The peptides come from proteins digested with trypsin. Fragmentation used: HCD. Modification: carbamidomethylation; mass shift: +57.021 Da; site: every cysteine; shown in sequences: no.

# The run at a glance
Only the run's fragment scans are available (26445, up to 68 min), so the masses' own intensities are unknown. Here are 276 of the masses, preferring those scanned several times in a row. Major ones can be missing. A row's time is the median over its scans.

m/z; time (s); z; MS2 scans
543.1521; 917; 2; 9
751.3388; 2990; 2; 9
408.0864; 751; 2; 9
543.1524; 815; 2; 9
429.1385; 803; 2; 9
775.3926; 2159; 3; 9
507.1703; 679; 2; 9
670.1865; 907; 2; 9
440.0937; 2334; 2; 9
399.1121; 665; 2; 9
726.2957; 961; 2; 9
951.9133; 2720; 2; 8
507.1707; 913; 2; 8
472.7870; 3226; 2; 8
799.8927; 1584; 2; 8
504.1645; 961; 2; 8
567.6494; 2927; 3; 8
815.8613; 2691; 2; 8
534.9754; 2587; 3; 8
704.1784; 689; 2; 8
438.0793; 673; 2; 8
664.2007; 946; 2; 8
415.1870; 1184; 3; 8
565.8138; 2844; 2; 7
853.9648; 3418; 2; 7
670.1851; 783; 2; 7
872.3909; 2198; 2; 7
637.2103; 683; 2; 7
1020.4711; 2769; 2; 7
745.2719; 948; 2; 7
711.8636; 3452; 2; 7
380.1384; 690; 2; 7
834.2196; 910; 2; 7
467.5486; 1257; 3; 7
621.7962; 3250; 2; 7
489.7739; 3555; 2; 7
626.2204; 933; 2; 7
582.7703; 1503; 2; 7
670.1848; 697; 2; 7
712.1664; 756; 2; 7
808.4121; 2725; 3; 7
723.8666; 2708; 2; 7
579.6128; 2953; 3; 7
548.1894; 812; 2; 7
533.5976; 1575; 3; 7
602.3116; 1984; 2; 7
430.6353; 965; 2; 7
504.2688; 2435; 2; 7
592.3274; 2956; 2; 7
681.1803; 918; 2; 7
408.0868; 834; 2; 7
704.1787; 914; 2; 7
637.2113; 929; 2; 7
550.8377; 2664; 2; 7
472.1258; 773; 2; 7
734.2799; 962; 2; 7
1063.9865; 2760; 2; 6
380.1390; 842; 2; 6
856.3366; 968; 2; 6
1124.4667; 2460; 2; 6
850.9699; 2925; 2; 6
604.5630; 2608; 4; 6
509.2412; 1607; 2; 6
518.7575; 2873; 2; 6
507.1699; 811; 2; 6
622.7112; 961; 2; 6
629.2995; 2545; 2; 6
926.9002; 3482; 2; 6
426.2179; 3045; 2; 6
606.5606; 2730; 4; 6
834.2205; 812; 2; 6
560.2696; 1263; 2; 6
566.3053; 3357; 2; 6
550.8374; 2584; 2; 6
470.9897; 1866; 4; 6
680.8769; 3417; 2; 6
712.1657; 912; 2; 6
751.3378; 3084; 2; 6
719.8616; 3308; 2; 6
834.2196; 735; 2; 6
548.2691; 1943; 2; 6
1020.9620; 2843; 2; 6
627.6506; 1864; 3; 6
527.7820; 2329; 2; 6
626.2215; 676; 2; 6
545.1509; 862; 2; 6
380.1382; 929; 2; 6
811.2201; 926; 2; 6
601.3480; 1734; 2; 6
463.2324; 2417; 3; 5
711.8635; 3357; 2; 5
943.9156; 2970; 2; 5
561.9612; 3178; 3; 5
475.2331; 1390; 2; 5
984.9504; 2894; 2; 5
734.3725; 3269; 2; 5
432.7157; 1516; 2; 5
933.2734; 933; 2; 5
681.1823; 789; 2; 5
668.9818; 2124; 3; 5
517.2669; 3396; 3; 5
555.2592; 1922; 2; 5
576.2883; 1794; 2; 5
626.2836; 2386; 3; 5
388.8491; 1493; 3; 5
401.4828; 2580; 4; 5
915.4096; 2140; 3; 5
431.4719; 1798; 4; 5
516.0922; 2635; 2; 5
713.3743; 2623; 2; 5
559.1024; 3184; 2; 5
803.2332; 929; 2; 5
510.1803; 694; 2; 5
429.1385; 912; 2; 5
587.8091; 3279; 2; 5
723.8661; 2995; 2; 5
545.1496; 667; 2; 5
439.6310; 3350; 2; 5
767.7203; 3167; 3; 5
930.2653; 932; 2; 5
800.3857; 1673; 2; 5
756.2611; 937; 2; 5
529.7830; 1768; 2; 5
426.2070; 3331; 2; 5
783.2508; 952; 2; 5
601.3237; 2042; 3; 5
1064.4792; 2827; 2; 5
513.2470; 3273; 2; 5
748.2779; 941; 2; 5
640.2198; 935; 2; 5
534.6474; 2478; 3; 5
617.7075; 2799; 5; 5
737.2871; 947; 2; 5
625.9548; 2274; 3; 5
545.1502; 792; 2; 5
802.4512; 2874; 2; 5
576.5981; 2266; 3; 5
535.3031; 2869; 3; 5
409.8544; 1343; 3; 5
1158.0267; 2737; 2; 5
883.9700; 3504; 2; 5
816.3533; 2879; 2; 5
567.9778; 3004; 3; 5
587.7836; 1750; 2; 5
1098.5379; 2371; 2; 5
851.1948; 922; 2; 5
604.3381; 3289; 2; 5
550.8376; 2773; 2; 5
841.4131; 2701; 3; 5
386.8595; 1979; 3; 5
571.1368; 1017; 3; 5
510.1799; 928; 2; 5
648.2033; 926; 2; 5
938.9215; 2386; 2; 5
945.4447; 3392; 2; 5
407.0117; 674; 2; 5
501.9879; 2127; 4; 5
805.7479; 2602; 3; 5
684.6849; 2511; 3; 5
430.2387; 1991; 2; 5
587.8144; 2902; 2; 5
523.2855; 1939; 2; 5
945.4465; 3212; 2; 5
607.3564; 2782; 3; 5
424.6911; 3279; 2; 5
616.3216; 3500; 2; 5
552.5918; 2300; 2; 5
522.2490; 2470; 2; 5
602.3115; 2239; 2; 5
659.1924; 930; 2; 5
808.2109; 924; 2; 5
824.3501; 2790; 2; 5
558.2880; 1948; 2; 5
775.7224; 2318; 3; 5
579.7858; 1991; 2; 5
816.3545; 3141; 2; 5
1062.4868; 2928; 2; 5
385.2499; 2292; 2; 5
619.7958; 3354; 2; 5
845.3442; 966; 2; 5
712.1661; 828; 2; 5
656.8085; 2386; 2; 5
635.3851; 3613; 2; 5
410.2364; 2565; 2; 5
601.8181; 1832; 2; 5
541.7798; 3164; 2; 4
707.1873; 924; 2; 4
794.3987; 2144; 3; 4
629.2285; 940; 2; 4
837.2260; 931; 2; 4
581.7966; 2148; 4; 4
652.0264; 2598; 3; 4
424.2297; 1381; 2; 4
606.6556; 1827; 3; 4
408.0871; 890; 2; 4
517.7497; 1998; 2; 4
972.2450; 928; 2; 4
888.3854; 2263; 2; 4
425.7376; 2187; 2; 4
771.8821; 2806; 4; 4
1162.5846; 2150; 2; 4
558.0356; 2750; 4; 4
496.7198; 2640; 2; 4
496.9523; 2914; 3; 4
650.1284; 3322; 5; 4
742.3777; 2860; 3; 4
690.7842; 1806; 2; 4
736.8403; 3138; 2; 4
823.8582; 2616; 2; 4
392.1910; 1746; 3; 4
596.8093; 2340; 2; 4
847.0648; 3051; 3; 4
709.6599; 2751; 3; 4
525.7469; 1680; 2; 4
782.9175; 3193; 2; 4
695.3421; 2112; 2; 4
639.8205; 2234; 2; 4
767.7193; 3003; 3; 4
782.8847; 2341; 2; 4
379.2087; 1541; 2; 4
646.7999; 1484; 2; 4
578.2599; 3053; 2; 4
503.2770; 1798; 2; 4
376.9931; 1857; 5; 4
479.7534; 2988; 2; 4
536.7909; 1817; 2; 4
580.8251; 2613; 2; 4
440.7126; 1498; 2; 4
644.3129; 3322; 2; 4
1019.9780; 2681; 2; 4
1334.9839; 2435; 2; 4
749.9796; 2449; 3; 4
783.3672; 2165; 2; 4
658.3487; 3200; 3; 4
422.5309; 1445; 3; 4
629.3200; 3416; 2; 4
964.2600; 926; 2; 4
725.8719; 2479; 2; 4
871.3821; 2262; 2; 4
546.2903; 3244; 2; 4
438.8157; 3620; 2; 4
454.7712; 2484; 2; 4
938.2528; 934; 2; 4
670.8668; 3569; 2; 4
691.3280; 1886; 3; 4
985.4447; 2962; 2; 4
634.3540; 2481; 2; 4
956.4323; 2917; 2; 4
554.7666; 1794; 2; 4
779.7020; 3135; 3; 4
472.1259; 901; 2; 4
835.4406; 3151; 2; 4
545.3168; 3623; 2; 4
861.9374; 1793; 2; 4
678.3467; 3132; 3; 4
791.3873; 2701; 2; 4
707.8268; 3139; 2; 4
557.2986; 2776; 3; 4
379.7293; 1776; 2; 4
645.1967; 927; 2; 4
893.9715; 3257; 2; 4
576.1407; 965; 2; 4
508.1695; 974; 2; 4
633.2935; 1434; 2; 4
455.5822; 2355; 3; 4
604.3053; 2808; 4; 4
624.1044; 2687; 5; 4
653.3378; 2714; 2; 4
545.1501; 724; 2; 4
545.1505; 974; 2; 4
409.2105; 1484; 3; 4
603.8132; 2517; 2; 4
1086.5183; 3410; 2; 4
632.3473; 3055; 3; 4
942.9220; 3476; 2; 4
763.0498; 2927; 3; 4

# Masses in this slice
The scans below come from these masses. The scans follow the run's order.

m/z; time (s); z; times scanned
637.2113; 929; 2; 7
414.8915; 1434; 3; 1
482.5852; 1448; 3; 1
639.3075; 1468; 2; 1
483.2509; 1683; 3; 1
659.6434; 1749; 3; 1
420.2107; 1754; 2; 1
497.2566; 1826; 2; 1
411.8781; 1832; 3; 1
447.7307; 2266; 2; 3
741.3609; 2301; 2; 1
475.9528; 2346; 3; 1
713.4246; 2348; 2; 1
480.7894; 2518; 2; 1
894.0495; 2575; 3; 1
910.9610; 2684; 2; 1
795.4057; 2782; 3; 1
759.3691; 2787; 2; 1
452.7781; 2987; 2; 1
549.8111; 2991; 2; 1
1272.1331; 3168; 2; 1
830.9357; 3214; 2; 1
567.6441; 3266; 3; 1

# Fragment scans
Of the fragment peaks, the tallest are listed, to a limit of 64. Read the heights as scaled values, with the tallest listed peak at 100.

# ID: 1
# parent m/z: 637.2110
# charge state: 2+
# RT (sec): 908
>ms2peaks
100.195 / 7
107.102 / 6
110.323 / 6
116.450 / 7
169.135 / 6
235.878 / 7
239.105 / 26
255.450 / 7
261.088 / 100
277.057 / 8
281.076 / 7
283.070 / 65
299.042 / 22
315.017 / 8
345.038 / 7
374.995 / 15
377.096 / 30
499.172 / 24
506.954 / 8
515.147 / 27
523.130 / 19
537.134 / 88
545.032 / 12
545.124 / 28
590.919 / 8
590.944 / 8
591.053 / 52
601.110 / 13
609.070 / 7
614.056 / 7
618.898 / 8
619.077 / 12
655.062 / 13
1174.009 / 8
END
Annotated peaks: none
Best hit: no reliable match

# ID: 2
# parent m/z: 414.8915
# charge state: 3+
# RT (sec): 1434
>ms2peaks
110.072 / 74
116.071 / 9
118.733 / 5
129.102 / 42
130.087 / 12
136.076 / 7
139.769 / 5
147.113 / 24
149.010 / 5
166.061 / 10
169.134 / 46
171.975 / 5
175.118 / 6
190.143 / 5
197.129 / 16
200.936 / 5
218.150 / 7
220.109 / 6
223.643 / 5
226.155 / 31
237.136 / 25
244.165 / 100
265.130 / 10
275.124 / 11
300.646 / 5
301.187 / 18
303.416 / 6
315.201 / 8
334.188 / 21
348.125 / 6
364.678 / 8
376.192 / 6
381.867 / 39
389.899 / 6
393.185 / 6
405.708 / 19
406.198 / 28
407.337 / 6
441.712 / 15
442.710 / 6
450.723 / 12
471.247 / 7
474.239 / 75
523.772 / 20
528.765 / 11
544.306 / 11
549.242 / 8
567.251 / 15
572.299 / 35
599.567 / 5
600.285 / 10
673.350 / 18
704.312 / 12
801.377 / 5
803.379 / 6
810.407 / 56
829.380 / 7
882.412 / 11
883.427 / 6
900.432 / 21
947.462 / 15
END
Annotated peaks: 147.113 [y1 +K], 244.165 [y2 +P], 315.201 [y3 +A], 544.306 [y5 +QT], 673.350 [y6 +E], 810.407 [y7 +H], 405.708 [y7(2+)], 947.462 [y8 +H], 474.239 [y8(2+)], 523.772 [y9(2+) +V], 572.299 [y10(2+) +P], 381.867 [y10(3+)], 197.129 [b2 +VP], 129.102 [y1-H2O], 130.087 [y1-NH3], 226.155 [y2-H2O], 169.134 [a2], 237.136 [internal VH], 275.124 [internal HH], 334.188 [internal PVH], 471.247 [internal PVHH], 600.285 [internal PVHHE], 110.072 [imm H]
Best hit: VPVHHEQTAPK
Est. probability: 99%
Close rivals: n/a

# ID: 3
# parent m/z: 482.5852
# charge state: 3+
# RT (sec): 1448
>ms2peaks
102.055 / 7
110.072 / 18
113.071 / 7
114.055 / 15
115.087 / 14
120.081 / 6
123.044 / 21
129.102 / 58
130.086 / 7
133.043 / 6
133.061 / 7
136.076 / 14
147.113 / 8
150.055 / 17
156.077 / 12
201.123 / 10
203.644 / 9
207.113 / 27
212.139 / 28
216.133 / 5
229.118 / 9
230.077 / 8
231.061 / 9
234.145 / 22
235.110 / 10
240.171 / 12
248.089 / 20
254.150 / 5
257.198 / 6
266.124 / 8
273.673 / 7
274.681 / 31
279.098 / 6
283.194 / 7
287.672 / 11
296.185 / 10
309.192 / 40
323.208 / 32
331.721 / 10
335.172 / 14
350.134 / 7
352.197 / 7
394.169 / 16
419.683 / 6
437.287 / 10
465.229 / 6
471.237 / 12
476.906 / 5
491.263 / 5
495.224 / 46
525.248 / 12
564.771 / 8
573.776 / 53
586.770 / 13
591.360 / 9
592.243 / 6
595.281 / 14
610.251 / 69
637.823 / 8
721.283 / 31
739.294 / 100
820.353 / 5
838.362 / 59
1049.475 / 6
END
Annotated peaks: 147.113 [y1 +K], 234.145 [y2 +S], 495.224 [y4 +TC], 610.251 [y5 +D], 739.294 [y6 +E], 838.362 [y7 +V], 419.683 [y7(2+)], 595.281 [y10(2+) +PPR[Deamidated]], 257.198 [b2 +KK], 129.102 [b2(2+)], 130.086 [y1-NH3], 216.133 [y2-H2O], 592.243 [y5-H2O], 721.283 [y6-H2O], 820.353 [y7-H2O], 586.770 [y10-NH3(2+)], 240.171 [b2-NH3], 591.360 [b5-NH3], 296.185 [b5-NH3(2+)], 476.906 [precursor-NH3(3+)], 201.123 [internal VE-CO], 229.118 [internal VE], 323.208 [internal KPP], 352.197 [internal PPR[Deamidated]], 102.055 [imm E], 133.043 [imm C(cam)]
Best hit: KKPPR[Deamidated]VEDTCSK
Est. probability: 90%
Close rivals: n/a

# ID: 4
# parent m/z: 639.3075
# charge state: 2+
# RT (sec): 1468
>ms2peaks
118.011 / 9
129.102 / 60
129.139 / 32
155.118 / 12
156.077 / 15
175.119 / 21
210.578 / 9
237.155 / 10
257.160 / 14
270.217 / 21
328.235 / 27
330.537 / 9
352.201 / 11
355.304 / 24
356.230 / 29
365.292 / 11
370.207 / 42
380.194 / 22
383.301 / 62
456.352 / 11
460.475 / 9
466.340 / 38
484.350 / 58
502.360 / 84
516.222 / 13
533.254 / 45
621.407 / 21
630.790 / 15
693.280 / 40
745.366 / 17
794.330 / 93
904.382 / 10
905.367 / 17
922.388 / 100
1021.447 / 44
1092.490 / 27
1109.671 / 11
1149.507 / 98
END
Annotated peaks: 175.119 [y1 +R], 533.254 [y4 +PTC], 693.280 [y5 +C], 794.330 [y6 +T], 922.388 [y7 +Q], 1021.447 [y8 +V], 1092.490 [y9 +A], 1149.507 [y10 +G], 257.160 [b3 +KGA], 356.230 [b4 +V], 745.366 [b7 +QTC], 516.222 [y4-NH3], 904.382 [y7-H2O], 905.367 [y7-NH3], 328.235 [a4], 630.790 [precursor-NH3(2+)]
Best hit: KGAVQTCPTCR
Est. probability: 99%
Close rivals: n/a

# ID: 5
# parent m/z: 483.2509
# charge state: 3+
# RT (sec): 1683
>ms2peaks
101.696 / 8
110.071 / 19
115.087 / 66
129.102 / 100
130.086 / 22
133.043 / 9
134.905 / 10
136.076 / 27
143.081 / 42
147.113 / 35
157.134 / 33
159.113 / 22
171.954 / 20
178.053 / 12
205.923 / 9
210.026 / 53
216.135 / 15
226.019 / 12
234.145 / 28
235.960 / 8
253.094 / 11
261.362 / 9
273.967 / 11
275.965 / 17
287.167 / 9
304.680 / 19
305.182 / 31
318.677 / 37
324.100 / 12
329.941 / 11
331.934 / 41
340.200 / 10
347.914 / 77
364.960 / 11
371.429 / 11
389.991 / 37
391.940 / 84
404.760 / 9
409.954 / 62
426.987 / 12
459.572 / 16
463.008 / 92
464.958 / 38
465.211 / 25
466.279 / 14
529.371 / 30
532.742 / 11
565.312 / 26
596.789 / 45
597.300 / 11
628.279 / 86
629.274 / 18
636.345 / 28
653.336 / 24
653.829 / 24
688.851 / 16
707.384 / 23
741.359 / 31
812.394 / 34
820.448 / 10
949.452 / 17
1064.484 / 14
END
Annotated peaks: 147.113 [y1 +K], 234.145 [y2 +S], 305.182 [y3 +A], 465.211 [y4 +C], 628.279 [y5 +Y], 741.359 [y6 +I], 812.394 [y7 +A], 949.452 [y8 +H], 1064.484 [y9 +D], 532.742 [y9(2+)], 596.789 [y10(2+) +K], 653.336 [y11(2+) +L], 688.851 [y12(2+) +A], 459.572 [y12(3+)], 143.081 [b2 +AA], 636.345 [b6], 318.677 [b6(2+)], 707.384 [b7 +A], 129.102 [y1-H2O], 130.086 [y1-NH3], 216.135 [y2-H2O], 287.167 [y3-H2O], 115.087 [a2], 253.094 [internal DH], 324.100 [internal YC], 110.071 [imm H], 133.043 [imm C(cam)], 136.076 [imm Y]
Best hit: AALKDHAIYCASK
Est. probability: 99%
Close rivals: n/a

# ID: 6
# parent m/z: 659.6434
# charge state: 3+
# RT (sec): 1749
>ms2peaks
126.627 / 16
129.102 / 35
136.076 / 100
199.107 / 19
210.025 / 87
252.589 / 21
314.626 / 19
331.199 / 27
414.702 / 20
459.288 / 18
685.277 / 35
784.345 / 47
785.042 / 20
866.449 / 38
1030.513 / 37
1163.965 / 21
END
Annotated peaks: 331.199 [y3 +PSK], 459.288 [y4 +K], 1030.513 [y9], 199.107 [b2 +TP], 685.277 [b6], 784.345 [b7 +V], 129.102 [y1-H2O], 414.702 [y7-NH3(2+)], 136.076 [imm Y]
Best hit: TPNEENVYNAQEEKPSK
Est. probability: 90%
Close rivals: n/a

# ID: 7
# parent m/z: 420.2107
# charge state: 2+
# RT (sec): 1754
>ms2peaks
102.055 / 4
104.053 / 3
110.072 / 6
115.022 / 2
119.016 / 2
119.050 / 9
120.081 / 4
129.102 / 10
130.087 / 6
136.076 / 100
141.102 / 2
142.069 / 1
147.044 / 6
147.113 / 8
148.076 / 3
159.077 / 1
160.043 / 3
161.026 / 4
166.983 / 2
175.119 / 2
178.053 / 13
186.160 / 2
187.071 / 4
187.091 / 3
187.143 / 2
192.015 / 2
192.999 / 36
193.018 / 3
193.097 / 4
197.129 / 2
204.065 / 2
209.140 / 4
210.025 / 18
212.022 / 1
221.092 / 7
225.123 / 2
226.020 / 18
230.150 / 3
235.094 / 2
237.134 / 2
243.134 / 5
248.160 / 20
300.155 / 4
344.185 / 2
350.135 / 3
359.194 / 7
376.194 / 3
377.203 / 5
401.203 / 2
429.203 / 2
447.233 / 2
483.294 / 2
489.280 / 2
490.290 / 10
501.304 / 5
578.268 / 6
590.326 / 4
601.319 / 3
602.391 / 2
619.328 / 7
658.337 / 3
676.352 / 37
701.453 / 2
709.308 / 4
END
Annotated peaks: 147.113 [y1 +K], 248.160 [y2 +T], 377.203 [y3 +E], 490.290 [y4 +L], 619.328 [y5 +E], 676.352 [y6 +G], 221.092 [b2 +YG], 350.135 [b3 +E], 129.102 [y1-H2O], 130.087 [y1-NH3], 230.150 [y2-H2O], 359.194 [y3-H2O], 237.134 [y4-NH3(2+)], 601.319 [y5-H2O], 658.337 [y6-H2O], 193.097 [a2], 159.077 [internal GE-CO], 187.071 [internal GE], 225.123 [internal EL-H2O], 243.134 [internal EL], 300.155 [internal GEL], 102.055 [imm E], 136.076 [imm Y]
Best hit: YGELETK
Est. probability: 99%
Close rivals: n/a

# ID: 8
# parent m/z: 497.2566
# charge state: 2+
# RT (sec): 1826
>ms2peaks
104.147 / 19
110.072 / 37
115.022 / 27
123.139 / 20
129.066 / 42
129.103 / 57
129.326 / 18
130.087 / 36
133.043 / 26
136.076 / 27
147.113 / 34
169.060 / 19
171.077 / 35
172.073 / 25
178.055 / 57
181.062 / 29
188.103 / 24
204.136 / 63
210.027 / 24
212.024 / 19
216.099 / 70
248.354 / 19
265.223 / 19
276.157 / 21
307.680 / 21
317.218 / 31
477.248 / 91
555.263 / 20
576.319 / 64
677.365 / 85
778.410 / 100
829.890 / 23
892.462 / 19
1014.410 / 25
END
Annotated peaks: 147.113 [y1 +K], 204.136 [y2 +G], 317.218 [y3 +L], 477.248 [y4 +C], 576.319 [y5 +V], 677.365 [y6 +T], 778.410 [y7 +T], 892.462 [y8 +N], 216.099 [b2 +TN], 129.103 [y1-H2O], 130.087 [y1-NH3], 188.103 [a2], 133.043 [imm C(cam)]
Best hit: TNTTVCLGK
Est. probability: 99%
Close rivals: n/a

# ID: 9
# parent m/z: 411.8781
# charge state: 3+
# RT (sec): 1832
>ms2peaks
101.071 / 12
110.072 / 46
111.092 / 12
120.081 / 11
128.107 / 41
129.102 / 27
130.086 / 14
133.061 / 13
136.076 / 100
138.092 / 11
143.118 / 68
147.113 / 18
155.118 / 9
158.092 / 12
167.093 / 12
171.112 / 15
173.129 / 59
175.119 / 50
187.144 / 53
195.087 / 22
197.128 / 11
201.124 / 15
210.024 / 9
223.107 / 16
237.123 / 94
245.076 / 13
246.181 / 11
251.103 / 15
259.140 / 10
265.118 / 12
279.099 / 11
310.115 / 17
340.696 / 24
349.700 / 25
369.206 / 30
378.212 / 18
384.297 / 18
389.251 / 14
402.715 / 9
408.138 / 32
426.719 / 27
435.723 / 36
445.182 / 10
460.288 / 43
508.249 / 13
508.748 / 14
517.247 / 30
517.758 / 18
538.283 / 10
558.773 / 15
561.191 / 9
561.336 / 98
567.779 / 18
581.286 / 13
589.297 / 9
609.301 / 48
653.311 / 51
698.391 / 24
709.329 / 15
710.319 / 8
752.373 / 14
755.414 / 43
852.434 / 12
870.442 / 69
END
Annotated peaks: 175.119 [y1 +R], 389.251 [y3 +LT], 460.288 [y4 +A], 561.336 [y5 +T], 698.391 [y6 +H], 349.700 [y6(2+)], 755.414 [y7 +G], 378.212 [y7(2+)], 870.442 [y8 +D], 435.723 [y8(2+)], 567.779 [y10(2+) +TY], 201.124 [b2 +VT], 158.092 [y1-NH3], 259.140 [y2-NH3], 340.696 [y6-H2O(2+)], 369.206 [y7-H2O(2+)], 852.434 [y8-H2O], 426.719 [y8-H2O(2+)], 508.249 [y9-H2O(2+)], 508.748 [y9-NH3(2+)], 558.773 [y10-H2O(2+)], 173.129 [a2], 167.093 [internal GH-CO], 195.087 [internal GH], 237.123 [internal TY-CO], 251.103 [internal YD-CO], 265.118 [internal TY], 279.099 [internal YD], 310.115 [internal DGH], 110.072 [imm H], 136.076 [imm Y]
Best hit: VTYDGHTALTR
Est. probability: 99%
Close rivals: n/a

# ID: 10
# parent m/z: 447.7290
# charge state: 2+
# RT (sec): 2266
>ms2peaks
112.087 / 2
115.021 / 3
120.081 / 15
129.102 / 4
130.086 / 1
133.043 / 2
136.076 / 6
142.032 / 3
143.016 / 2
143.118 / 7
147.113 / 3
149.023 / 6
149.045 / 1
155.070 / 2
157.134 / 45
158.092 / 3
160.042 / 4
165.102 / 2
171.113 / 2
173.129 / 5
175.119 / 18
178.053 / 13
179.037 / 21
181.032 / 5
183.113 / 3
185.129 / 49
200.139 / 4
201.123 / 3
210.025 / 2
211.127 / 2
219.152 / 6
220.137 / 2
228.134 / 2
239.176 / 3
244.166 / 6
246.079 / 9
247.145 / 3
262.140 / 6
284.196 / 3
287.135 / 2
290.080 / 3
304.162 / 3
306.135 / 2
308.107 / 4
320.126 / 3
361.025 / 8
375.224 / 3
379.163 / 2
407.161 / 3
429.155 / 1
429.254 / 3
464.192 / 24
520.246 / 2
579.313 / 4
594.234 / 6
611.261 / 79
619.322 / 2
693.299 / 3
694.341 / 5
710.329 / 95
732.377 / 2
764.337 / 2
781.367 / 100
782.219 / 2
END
Annotated peaks: 175.119 [y1 +R], 304.162 [y2 +E], 464.192 [y3 +C], 611.261 [y4 +F], 306.135 [y4(2+)], 710.329 [y5 +V], 781.367 [y6 +A], 185.129 [b2 +IA], 284.196 [b3 +V], 158.092 [y1-NH3], 287.135 [y2-NH3], 594.234 [y4-NH3], 693.299 [y5-NH3], 764.337 [y6-NH3], 157.134 [a2], 143.118 [internal AV-CO], 171.113 [internal AV], 247.145 [internal VF], 290.080 [internal CE], 308.107 [internal FC], 112.087 [imm R-NH3], 120.081 [imm F], 133.043 [imm C(cam)]
Best hit: IAVFCER
Est. probability: 99%
Close rivals: n/a

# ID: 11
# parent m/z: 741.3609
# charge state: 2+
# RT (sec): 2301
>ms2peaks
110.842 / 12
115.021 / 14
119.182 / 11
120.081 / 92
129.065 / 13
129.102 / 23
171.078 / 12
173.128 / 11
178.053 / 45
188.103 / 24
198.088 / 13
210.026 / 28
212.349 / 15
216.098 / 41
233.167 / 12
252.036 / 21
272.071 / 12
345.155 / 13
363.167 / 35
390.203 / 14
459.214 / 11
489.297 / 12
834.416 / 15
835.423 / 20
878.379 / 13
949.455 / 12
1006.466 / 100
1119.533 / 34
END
Annotated peaks: 390.203 [y3 +ENK], 949.455 [y8], 1006.466 [y9 +G], 1119.533 [y10 +I], 216.098 [b2 +NT], 363.167 [b3 +F], 878.379 [b8], 129.102 [y1-H2O], 198.088 [b2-H2O], 345.155 [b3-H2O], 188.103 [a2], 129.065 [internal GA], 120.081 [imm F]
Best hit: NTFIGANCTIENK
Est. probability: 90%
Close rivals: n/a

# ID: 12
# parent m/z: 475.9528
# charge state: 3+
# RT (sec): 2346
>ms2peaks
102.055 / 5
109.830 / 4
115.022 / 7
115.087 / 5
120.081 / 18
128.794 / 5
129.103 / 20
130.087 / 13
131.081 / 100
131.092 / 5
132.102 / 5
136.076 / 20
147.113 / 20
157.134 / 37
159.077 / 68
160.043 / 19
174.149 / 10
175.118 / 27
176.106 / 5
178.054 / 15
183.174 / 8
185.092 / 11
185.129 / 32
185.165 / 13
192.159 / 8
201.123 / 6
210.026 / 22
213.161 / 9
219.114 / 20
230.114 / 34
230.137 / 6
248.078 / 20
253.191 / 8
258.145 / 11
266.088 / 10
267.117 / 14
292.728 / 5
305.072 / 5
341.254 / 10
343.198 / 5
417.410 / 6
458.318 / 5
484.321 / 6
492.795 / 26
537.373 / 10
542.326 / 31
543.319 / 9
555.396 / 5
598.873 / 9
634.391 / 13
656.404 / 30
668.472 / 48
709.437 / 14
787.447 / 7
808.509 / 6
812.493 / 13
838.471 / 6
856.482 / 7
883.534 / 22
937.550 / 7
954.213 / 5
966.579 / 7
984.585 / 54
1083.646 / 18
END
Annotated peaks: 147.113 [y1 +K], 812.493 [y7], 984.585 [y9 +TA], 492.795 [y9(2+)], 1083.646 [y10 +V], 542.326 [y10(2+)], 598.873 [y11(2+) +L], 634.391 [y12(2+) +A], 159.077 [b2 +SA], 230.114 [b3 +A], 343.198 [b4 +L], 543.319 [b6 +VT], 883.534 [b9 +ALR], 129.103 [y1-H2O], 130.087 [y1-NH3], 258.145 [y2-H2O], 966.579 [y9-H2O], 131.081 [a2], 157.134 [internal AL-CO], 185.129 [internal AL], 185.165 [internal LV-CO], 201.123 [internal VT], 213.161 [internal LV], 102.055 [imm E]
Best hit: SAALVTALRPAVEK
Est. probability: 98%
Close rivals: n/a

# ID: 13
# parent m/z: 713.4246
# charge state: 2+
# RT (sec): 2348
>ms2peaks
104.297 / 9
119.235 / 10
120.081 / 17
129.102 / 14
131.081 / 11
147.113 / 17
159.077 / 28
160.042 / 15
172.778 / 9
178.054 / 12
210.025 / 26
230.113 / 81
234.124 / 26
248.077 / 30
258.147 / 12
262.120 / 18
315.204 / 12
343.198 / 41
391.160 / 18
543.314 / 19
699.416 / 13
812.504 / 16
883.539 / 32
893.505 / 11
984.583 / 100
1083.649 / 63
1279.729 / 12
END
The same neutral mass as scan 12, in a different charge state and at about the same time. Recurring here: that scan's b3, b4, b6, b9, y1, y7, y9 and y10.
Annotated peaks: 147.113 [y1 +K], 699.416 [y6], 812.504 [y7 +L], 984.583 [y9 +TA], 1083.649 [y10 +V], 159.077 [b2 +SA], 230.113 [b3 +A], 343.198 [b4 +L], 543.314 [b6 +VT], 883.539 [b9 +ALR], 1279.729 [b13], 129.102 [y1-H2O], 258.147 [y2-H2O], 131.081 [a2], 315.204 [a4]
Best hit: SAALVTALRPAVEK
Est. probability: 95%
Close rivals: n/a

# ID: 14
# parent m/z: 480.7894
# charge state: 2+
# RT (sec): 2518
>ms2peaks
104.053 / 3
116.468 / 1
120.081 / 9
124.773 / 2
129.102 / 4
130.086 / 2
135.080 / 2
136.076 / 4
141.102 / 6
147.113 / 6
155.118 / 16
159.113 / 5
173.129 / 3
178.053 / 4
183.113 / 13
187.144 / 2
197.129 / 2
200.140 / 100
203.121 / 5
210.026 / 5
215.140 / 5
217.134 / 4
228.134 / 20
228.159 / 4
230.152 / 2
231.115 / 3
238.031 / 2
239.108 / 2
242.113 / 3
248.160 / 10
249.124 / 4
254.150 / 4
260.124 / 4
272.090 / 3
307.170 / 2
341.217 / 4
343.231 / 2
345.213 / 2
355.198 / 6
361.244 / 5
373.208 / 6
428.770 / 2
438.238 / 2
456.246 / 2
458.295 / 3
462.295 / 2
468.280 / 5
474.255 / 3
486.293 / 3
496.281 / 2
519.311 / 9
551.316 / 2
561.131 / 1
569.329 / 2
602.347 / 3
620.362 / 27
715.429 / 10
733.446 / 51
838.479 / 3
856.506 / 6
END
Annotated peaks: 147.113 [y1 +K], 248.160 [y2 +T], 361.244 [y3 +L], 462.295 [y4 +T], 519.311 [y5 +G], 620.362 [y6 +T], 733.446 [y7 +L], 228.134 [b2 +NI], 341.217 [b3 +L], 129.102 [y1-H2O], 130.086 [y1-NH3], 230.152 [y2-H2O], 343.231 [y3-H2O], 602.347 [y6-H2O], 715.429 [y7-H2O], 200.140 [a2], 187.144 [internal LT-CO], 197.129 [internal LT-H2O], 215.140 [internal LT], 242.113 [internal TGT-H2O], 260.124 [internal TGT], 373.208 [internal LTGT]
Best hit: NILTGTLTK
Est. probability: 99%
Close rivals: n/a

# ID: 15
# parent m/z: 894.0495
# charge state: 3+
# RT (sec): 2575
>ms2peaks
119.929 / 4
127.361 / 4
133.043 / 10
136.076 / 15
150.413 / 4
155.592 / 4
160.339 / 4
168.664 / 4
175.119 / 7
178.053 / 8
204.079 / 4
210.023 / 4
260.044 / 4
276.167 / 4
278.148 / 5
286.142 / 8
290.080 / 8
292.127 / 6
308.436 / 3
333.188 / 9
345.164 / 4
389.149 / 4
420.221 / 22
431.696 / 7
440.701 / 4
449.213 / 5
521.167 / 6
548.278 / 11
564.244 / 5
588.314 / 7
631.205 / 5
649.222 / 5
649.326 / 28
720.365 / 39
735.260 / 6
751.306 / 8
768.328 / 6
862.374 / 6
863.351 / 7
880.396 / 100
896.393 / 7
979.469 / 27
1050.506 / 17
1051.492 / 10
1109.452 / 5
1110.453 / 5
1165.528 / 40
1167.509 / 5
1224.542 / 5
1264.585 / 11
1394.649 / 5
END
Annotated peaks: 175.119 [y1 +R], 276.167 [y2 +T], 333.188 [y3 +G], 420.221 [y4 +S], 548.278 [y5 +Q], 649.326 [y6 +T], 720.365 [y7 +A], 880.396 [y8 +C], 440.701 [y8(2+)], 979.469 [y9 +V], 1050.506 [y10 +A], 1165.528 [y11 +D], 1264.585 [y12 +V], 292.127 [b3 +AGY], 449.213 [b4 +R[Deamidated]], 564.244 [b5 +D], 768.328 [b7 +GF], 896.393 [b9 +GA], 862.374 [y8-H2O], 431.696 [y8-H2O(2+)], 751.306 [b7-NH3], 1109.452 [b12-H2O], 1110.453 [b12-NH3], 286.142 [internal VDA], 290.080 [internal CE], 389.149 [internal CEV], 133.043 [imm C(cam)], 136.076 [imm Y]
Best hit: AGYR[Deamidated]DGFGASGSCEVDAVCATQSGTR
Est. probability: 90%
Close rivals: n/a

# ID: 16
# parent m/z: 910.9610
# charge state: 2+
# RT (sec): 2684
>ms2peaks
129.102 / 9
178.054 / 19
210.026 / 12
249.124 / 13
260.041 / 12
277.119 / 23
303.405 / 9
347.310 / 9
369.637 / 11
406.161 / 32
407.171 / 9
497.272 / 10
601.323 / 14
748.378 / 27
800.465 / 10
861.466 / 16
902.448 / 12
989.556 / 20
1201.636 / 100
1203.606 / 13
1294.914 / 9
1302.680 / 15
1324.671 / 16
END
Annotated peaks: 748.378 [y7], 861.466 [y8 +L], 989.556 [y9 +K], 1201.636 [y11 +PD], 601.323 [y11(2+)], 1302.680 [y12 +T], 277.119 [b2 +FE], 406.161 [b3 +E], 249.124 [a2], 902.448 [precursor-NH3(2+)]
Best hit: FEELTPDKLGSCGLVR
Est. probability: 90%
Close rivals: n/a

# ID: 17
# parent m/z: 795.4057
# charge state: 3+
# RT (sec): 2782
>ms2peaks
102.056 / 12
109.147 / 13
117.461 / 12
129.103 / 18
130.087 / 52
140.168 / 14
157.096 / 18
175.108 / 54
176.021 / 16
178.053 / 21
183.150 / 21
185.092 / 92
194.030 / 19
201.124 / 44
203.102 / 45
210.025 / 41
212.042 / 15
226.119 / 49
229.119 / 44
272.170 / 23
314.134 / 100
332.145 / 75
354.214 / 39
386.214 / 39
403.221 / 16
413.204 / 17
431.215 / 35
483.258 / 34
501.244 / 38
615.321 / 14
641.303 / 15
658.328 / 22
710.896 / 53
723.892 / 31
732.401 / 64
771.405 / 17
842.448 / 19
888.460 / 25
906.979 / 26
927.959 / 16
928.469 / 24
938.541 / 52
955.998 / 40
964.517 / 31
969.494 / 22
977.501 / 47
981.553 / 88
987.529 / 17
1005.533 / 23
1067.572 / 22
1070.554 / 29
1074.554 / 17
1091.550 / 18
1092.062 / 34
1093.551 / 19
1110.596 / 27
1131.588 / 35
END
Annotated peaks: 272.170 [y2 +PR], 386.214 [y3 +N], 501.244 [y4 +D], 658.328 [y5 +R[Deamidated]], 771.405 [y6 +L], 981.553 [y8 +PL], 1110.596 [y9 +E], 732.401 [y12(2+) +PQK], 927.959 [y15(2+) +EFD], 977.501 [y16(2+) +V], 1091.550 [y18(2+) +EV], 203.102 [b2 +TT], 332.145 [b3 +E], 431.215 [b4 +V], 964.517 [y8-NH3], 1093.551 [y9-NH3], 723.892 [y12-NH3(2+)], 185.092 [b2-H2O], 314.134 [b3-H2O], 413.204 [b4-H2O], 641.303 [b6-H2O], 175.108 [a2], 403.221 [a4], 201.124 [internal EV-CO], 226.119 [internal PQ], 229.119 [internal EV], 354.214 [internal PQK], 483.258 [internal PQKE], 102.056 [imm E], 928.469 [y15(2+)+i]
Best hit: TTEVVEFDPQKEPLLR[Deamidated]DNPR
Est. probability: 90%
Close rivals: n/a

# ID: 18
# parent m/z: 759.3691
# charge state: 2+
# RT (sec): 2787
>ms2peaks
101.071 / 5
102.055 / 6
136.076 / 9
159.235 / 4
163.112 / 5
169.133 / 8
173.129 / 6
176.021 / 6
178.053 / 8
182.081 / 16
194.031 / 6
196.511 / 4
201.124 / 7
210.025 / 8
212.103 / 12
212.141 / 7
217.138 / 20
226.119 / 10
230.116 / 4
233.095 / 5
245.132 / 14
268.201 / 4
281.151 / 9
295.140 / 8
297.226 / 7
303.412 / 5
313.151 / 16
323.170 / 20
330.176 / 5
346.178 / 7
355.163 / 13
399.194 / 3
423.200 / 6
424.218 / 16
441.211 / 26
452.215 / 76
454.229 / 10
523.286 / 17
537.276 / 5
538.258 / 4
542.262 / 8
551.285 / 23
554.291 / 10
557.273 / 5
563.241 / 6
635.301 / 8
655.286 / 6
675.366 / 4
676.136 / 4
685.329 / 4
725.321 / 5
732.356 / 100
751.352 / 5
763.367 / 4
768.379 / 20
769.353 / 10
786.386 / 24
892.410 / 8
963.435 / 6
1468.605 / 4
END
Annotated peaks: 538.258 [y4], 685.329 [y5 +F], 786.386 [y6 +T], 233.095 [b2 +TM], 635.301 [b6], 732.356 [b7 +P], 768.379 [y6-H2O], 769.353 [y6-NH3], 102.055 [imm E], 136.076 [imm Y]
Best hit: TMSTTIPTFAYER
Est. probability: 35%
Close rivals: n/a

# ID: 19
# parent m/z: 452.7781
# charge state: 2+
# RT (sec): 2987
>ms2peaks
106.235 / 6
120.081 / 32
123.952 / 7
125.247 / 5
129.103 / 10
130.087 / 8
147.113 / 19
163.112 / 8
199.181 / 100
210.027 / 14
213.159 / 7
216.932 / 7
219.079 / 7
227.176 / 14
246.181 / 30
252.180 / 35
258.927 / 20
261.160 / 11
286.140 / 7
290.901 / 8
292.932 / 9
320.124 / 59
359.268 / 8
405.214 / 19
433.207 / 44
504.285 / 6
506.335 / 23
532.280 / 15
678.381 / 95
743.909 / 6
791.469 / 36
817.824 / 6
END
Annotated peaks: 147.113 [y1 +K], 246.181 [y2 +V], 359.268 [y3 +L], 506.335 [y4 +F], 678.381 [y6 +GD], 791.469 [y7 +I], 227.176 [b2 +II], 129.103 [y1-H2O], 130.087 [y1-NH3], 199.181 [a2], 213.159 [internal LV], 261.160 [internal FL], 286.140 [internal IGD], 320.124 [internal GDF], 433.207 [internal IGDF], 120.081 [imm F]
Best hit: IIGDFLVK
Est. probability: 99%
Close rivals: n/a

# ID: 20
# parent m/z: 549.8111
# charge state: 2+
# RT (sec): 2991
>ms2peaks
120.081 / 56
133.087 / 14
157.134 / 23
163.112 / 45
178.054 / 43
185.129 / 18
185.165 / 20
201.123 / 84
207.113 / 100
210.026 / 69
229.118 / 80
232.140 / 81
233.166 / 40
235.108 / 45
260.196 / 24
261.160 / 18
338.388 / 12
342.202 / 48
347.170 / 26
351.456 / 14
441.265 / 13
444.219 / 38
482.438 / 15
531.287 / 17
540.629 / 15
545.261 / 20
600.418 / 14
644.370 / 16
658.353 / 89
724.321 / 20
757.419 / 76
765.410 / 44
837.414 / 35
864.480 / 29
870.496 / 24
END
Annotated peaks: 232.140 [y2 +GR], 347.170 [y3 +N[Deamidated]], 444.219 [y4 +P], 545.261 [y5 +T], 658.353 [y6 +L], 757.419 [y7 +V], 870.496 [y8 +I], 229.118 [b2 +DI], 342.202 [b3 +I], 441.265 [b4 +V], 201.123 [a2]
Best hit: DIIVLTPN[Deamidated]GR
Est. probability: 99%
Close rivals: n/a

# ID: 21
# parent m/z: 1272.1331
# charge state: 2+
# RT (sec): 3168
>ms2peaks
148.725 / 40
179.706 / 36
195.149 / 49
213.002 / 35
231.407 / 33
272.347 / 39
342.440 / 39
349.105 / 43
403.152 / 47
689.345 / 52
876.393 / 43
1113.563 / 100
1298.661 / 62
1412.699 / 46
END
Annotated peaks: 689.345 [y6], 1113.563 [y10], 876.393 [b9], 1412.699 [b14-H2O]
Best hit: TIAMDGTEGLVRGQ[Deamidated]PVLDCGSPIR
Est. probability: 40%
Close rivals: TIAMDGTEGLVRGQPVLDCGSPIR with an M+1 precursor, probability 20%
A deamidated peptide is hard to tell from a heavier isotope of the unmodified one.

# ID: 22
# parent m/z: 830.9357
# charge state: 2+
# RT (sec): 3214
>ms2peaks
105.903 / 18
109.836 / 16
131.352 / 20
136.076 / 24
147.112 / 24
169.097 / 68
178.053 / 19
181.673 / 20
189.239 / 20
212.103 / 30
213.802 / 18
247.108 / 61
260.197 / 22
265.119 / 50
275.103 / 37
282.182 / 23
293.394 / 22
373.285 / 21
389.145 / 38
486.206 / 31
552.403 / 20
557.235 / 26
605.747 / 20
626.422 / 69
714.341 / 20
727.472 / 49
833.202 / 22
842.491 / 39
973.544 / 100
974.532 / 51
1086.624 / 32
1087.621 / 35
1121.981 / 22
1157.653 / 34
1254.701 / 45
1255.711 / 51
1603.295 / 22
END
Annotated peaks: 147.112 [y1 +K], 260.197 [y2 +L], 373.285 [y3 +L], 626.422 [y6 +PGV], 727.472 [y7 +T], 842.491 [y8 +D], 973.544 [y9 +M], 1086.624 [y10 +I], 1157.653 [y11 +A], 1254.701 [y12 +P], 275.103 [b2-H2O], 389.145 [b3-H2O], 486.206 [b4-H2O], 557.235 [b5-H2O], 265.119 [a2], 169.097 [internal PA], 212.103 [internal NP], 282.182 [internal PAI], 136.076 [imm Y], 1087.621 [y10+i], 1255.711 [y12+i]
Best hit: EYNPAIMDTPGVLLK
Est. probability: 99%
Close rivals: n/a

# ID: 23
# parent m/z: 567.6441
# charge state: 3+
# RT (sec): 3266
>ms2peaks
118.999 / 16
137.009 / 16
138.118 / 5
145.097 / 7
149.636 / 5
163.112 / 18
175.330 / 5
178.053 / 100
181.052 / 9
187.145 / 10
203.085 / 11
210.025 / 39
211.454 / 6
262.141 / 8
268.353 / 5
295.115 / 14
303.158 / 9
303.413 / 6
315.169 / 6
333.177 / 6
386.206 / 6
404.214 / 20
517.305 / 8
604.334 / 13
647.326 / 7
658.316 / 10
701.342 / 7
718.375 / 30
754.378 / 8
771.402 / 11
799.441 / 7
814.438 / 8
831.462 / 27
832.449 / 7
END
Annotated peaks: 262.141 [y2 +DK], 333.177 [y3 +A], 404.214 [y4 +A], 517.305 [y5 +L], 604.334 [y6 +S], 718.375 [y7 +N], 831.462 [y8 +L], 315.169 [y3-H2O], 386.206 [y4-H2O], 701.342 [y7-NH3], 814.438 [y8-NH3], 145.097 [a2]
Best hit: TAGRGVDLVLNSLAADK with an M+1 precursor
Est. probability: 50%
Close rivals: TAGRGVDLVLN[Deamidated]SLAADK, probability 40%
A deamidated peptide is hard to tell from a heavier isotope of the unmodified one.

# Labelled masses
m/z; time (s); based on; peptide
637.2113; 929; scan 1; not assigned
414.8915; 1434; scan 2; VPVHHEQTAPK
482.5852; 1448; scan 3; KKPPR[Deamidated]VEDTCSK
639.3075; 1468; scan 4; KGAVQTCPTCR
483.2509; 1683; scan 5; AALKDHAIYCASK
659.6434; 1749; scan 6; TPNEENVYNAQEEKPSK
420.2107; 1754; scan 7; YGELETK
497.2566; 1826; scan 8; TNTTVCLGK
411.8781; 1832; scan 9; VTYDGHTALTR
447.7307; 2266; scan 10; IAVFCER
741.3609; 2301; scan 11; NTFIGANCTIENK
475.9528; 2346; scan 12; SAALVTALRPAVEK
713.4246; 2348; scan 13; SAALVTALRPAVEK
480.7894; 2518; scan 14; NILTGTLTK
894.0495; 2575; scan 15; AGYR[Deamidated]DGFGASGSCEVDAVCATQSGTR
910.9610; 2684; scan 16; FEELTPDKLGSCGLVR
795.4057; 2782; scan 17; TTEVVEFDPQKEPLLR[Deamidated]DNPR
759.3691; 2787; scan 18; TMSTTIPTFAYER (only a guess)
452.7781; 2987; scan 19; IIGDFLVK
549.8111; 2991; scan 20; DIIVLTPN[Deamidated]GR
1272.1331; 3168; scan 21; TIAMDGTEGLVRGQ[Deamidated]PVLDCGSPIR (only a guess)
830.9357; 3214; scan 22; EYNPAIMDTPGVLLK
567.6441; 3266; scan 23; TAGRGVDLVLNSLAADK with an M+1 precursor (uncertain)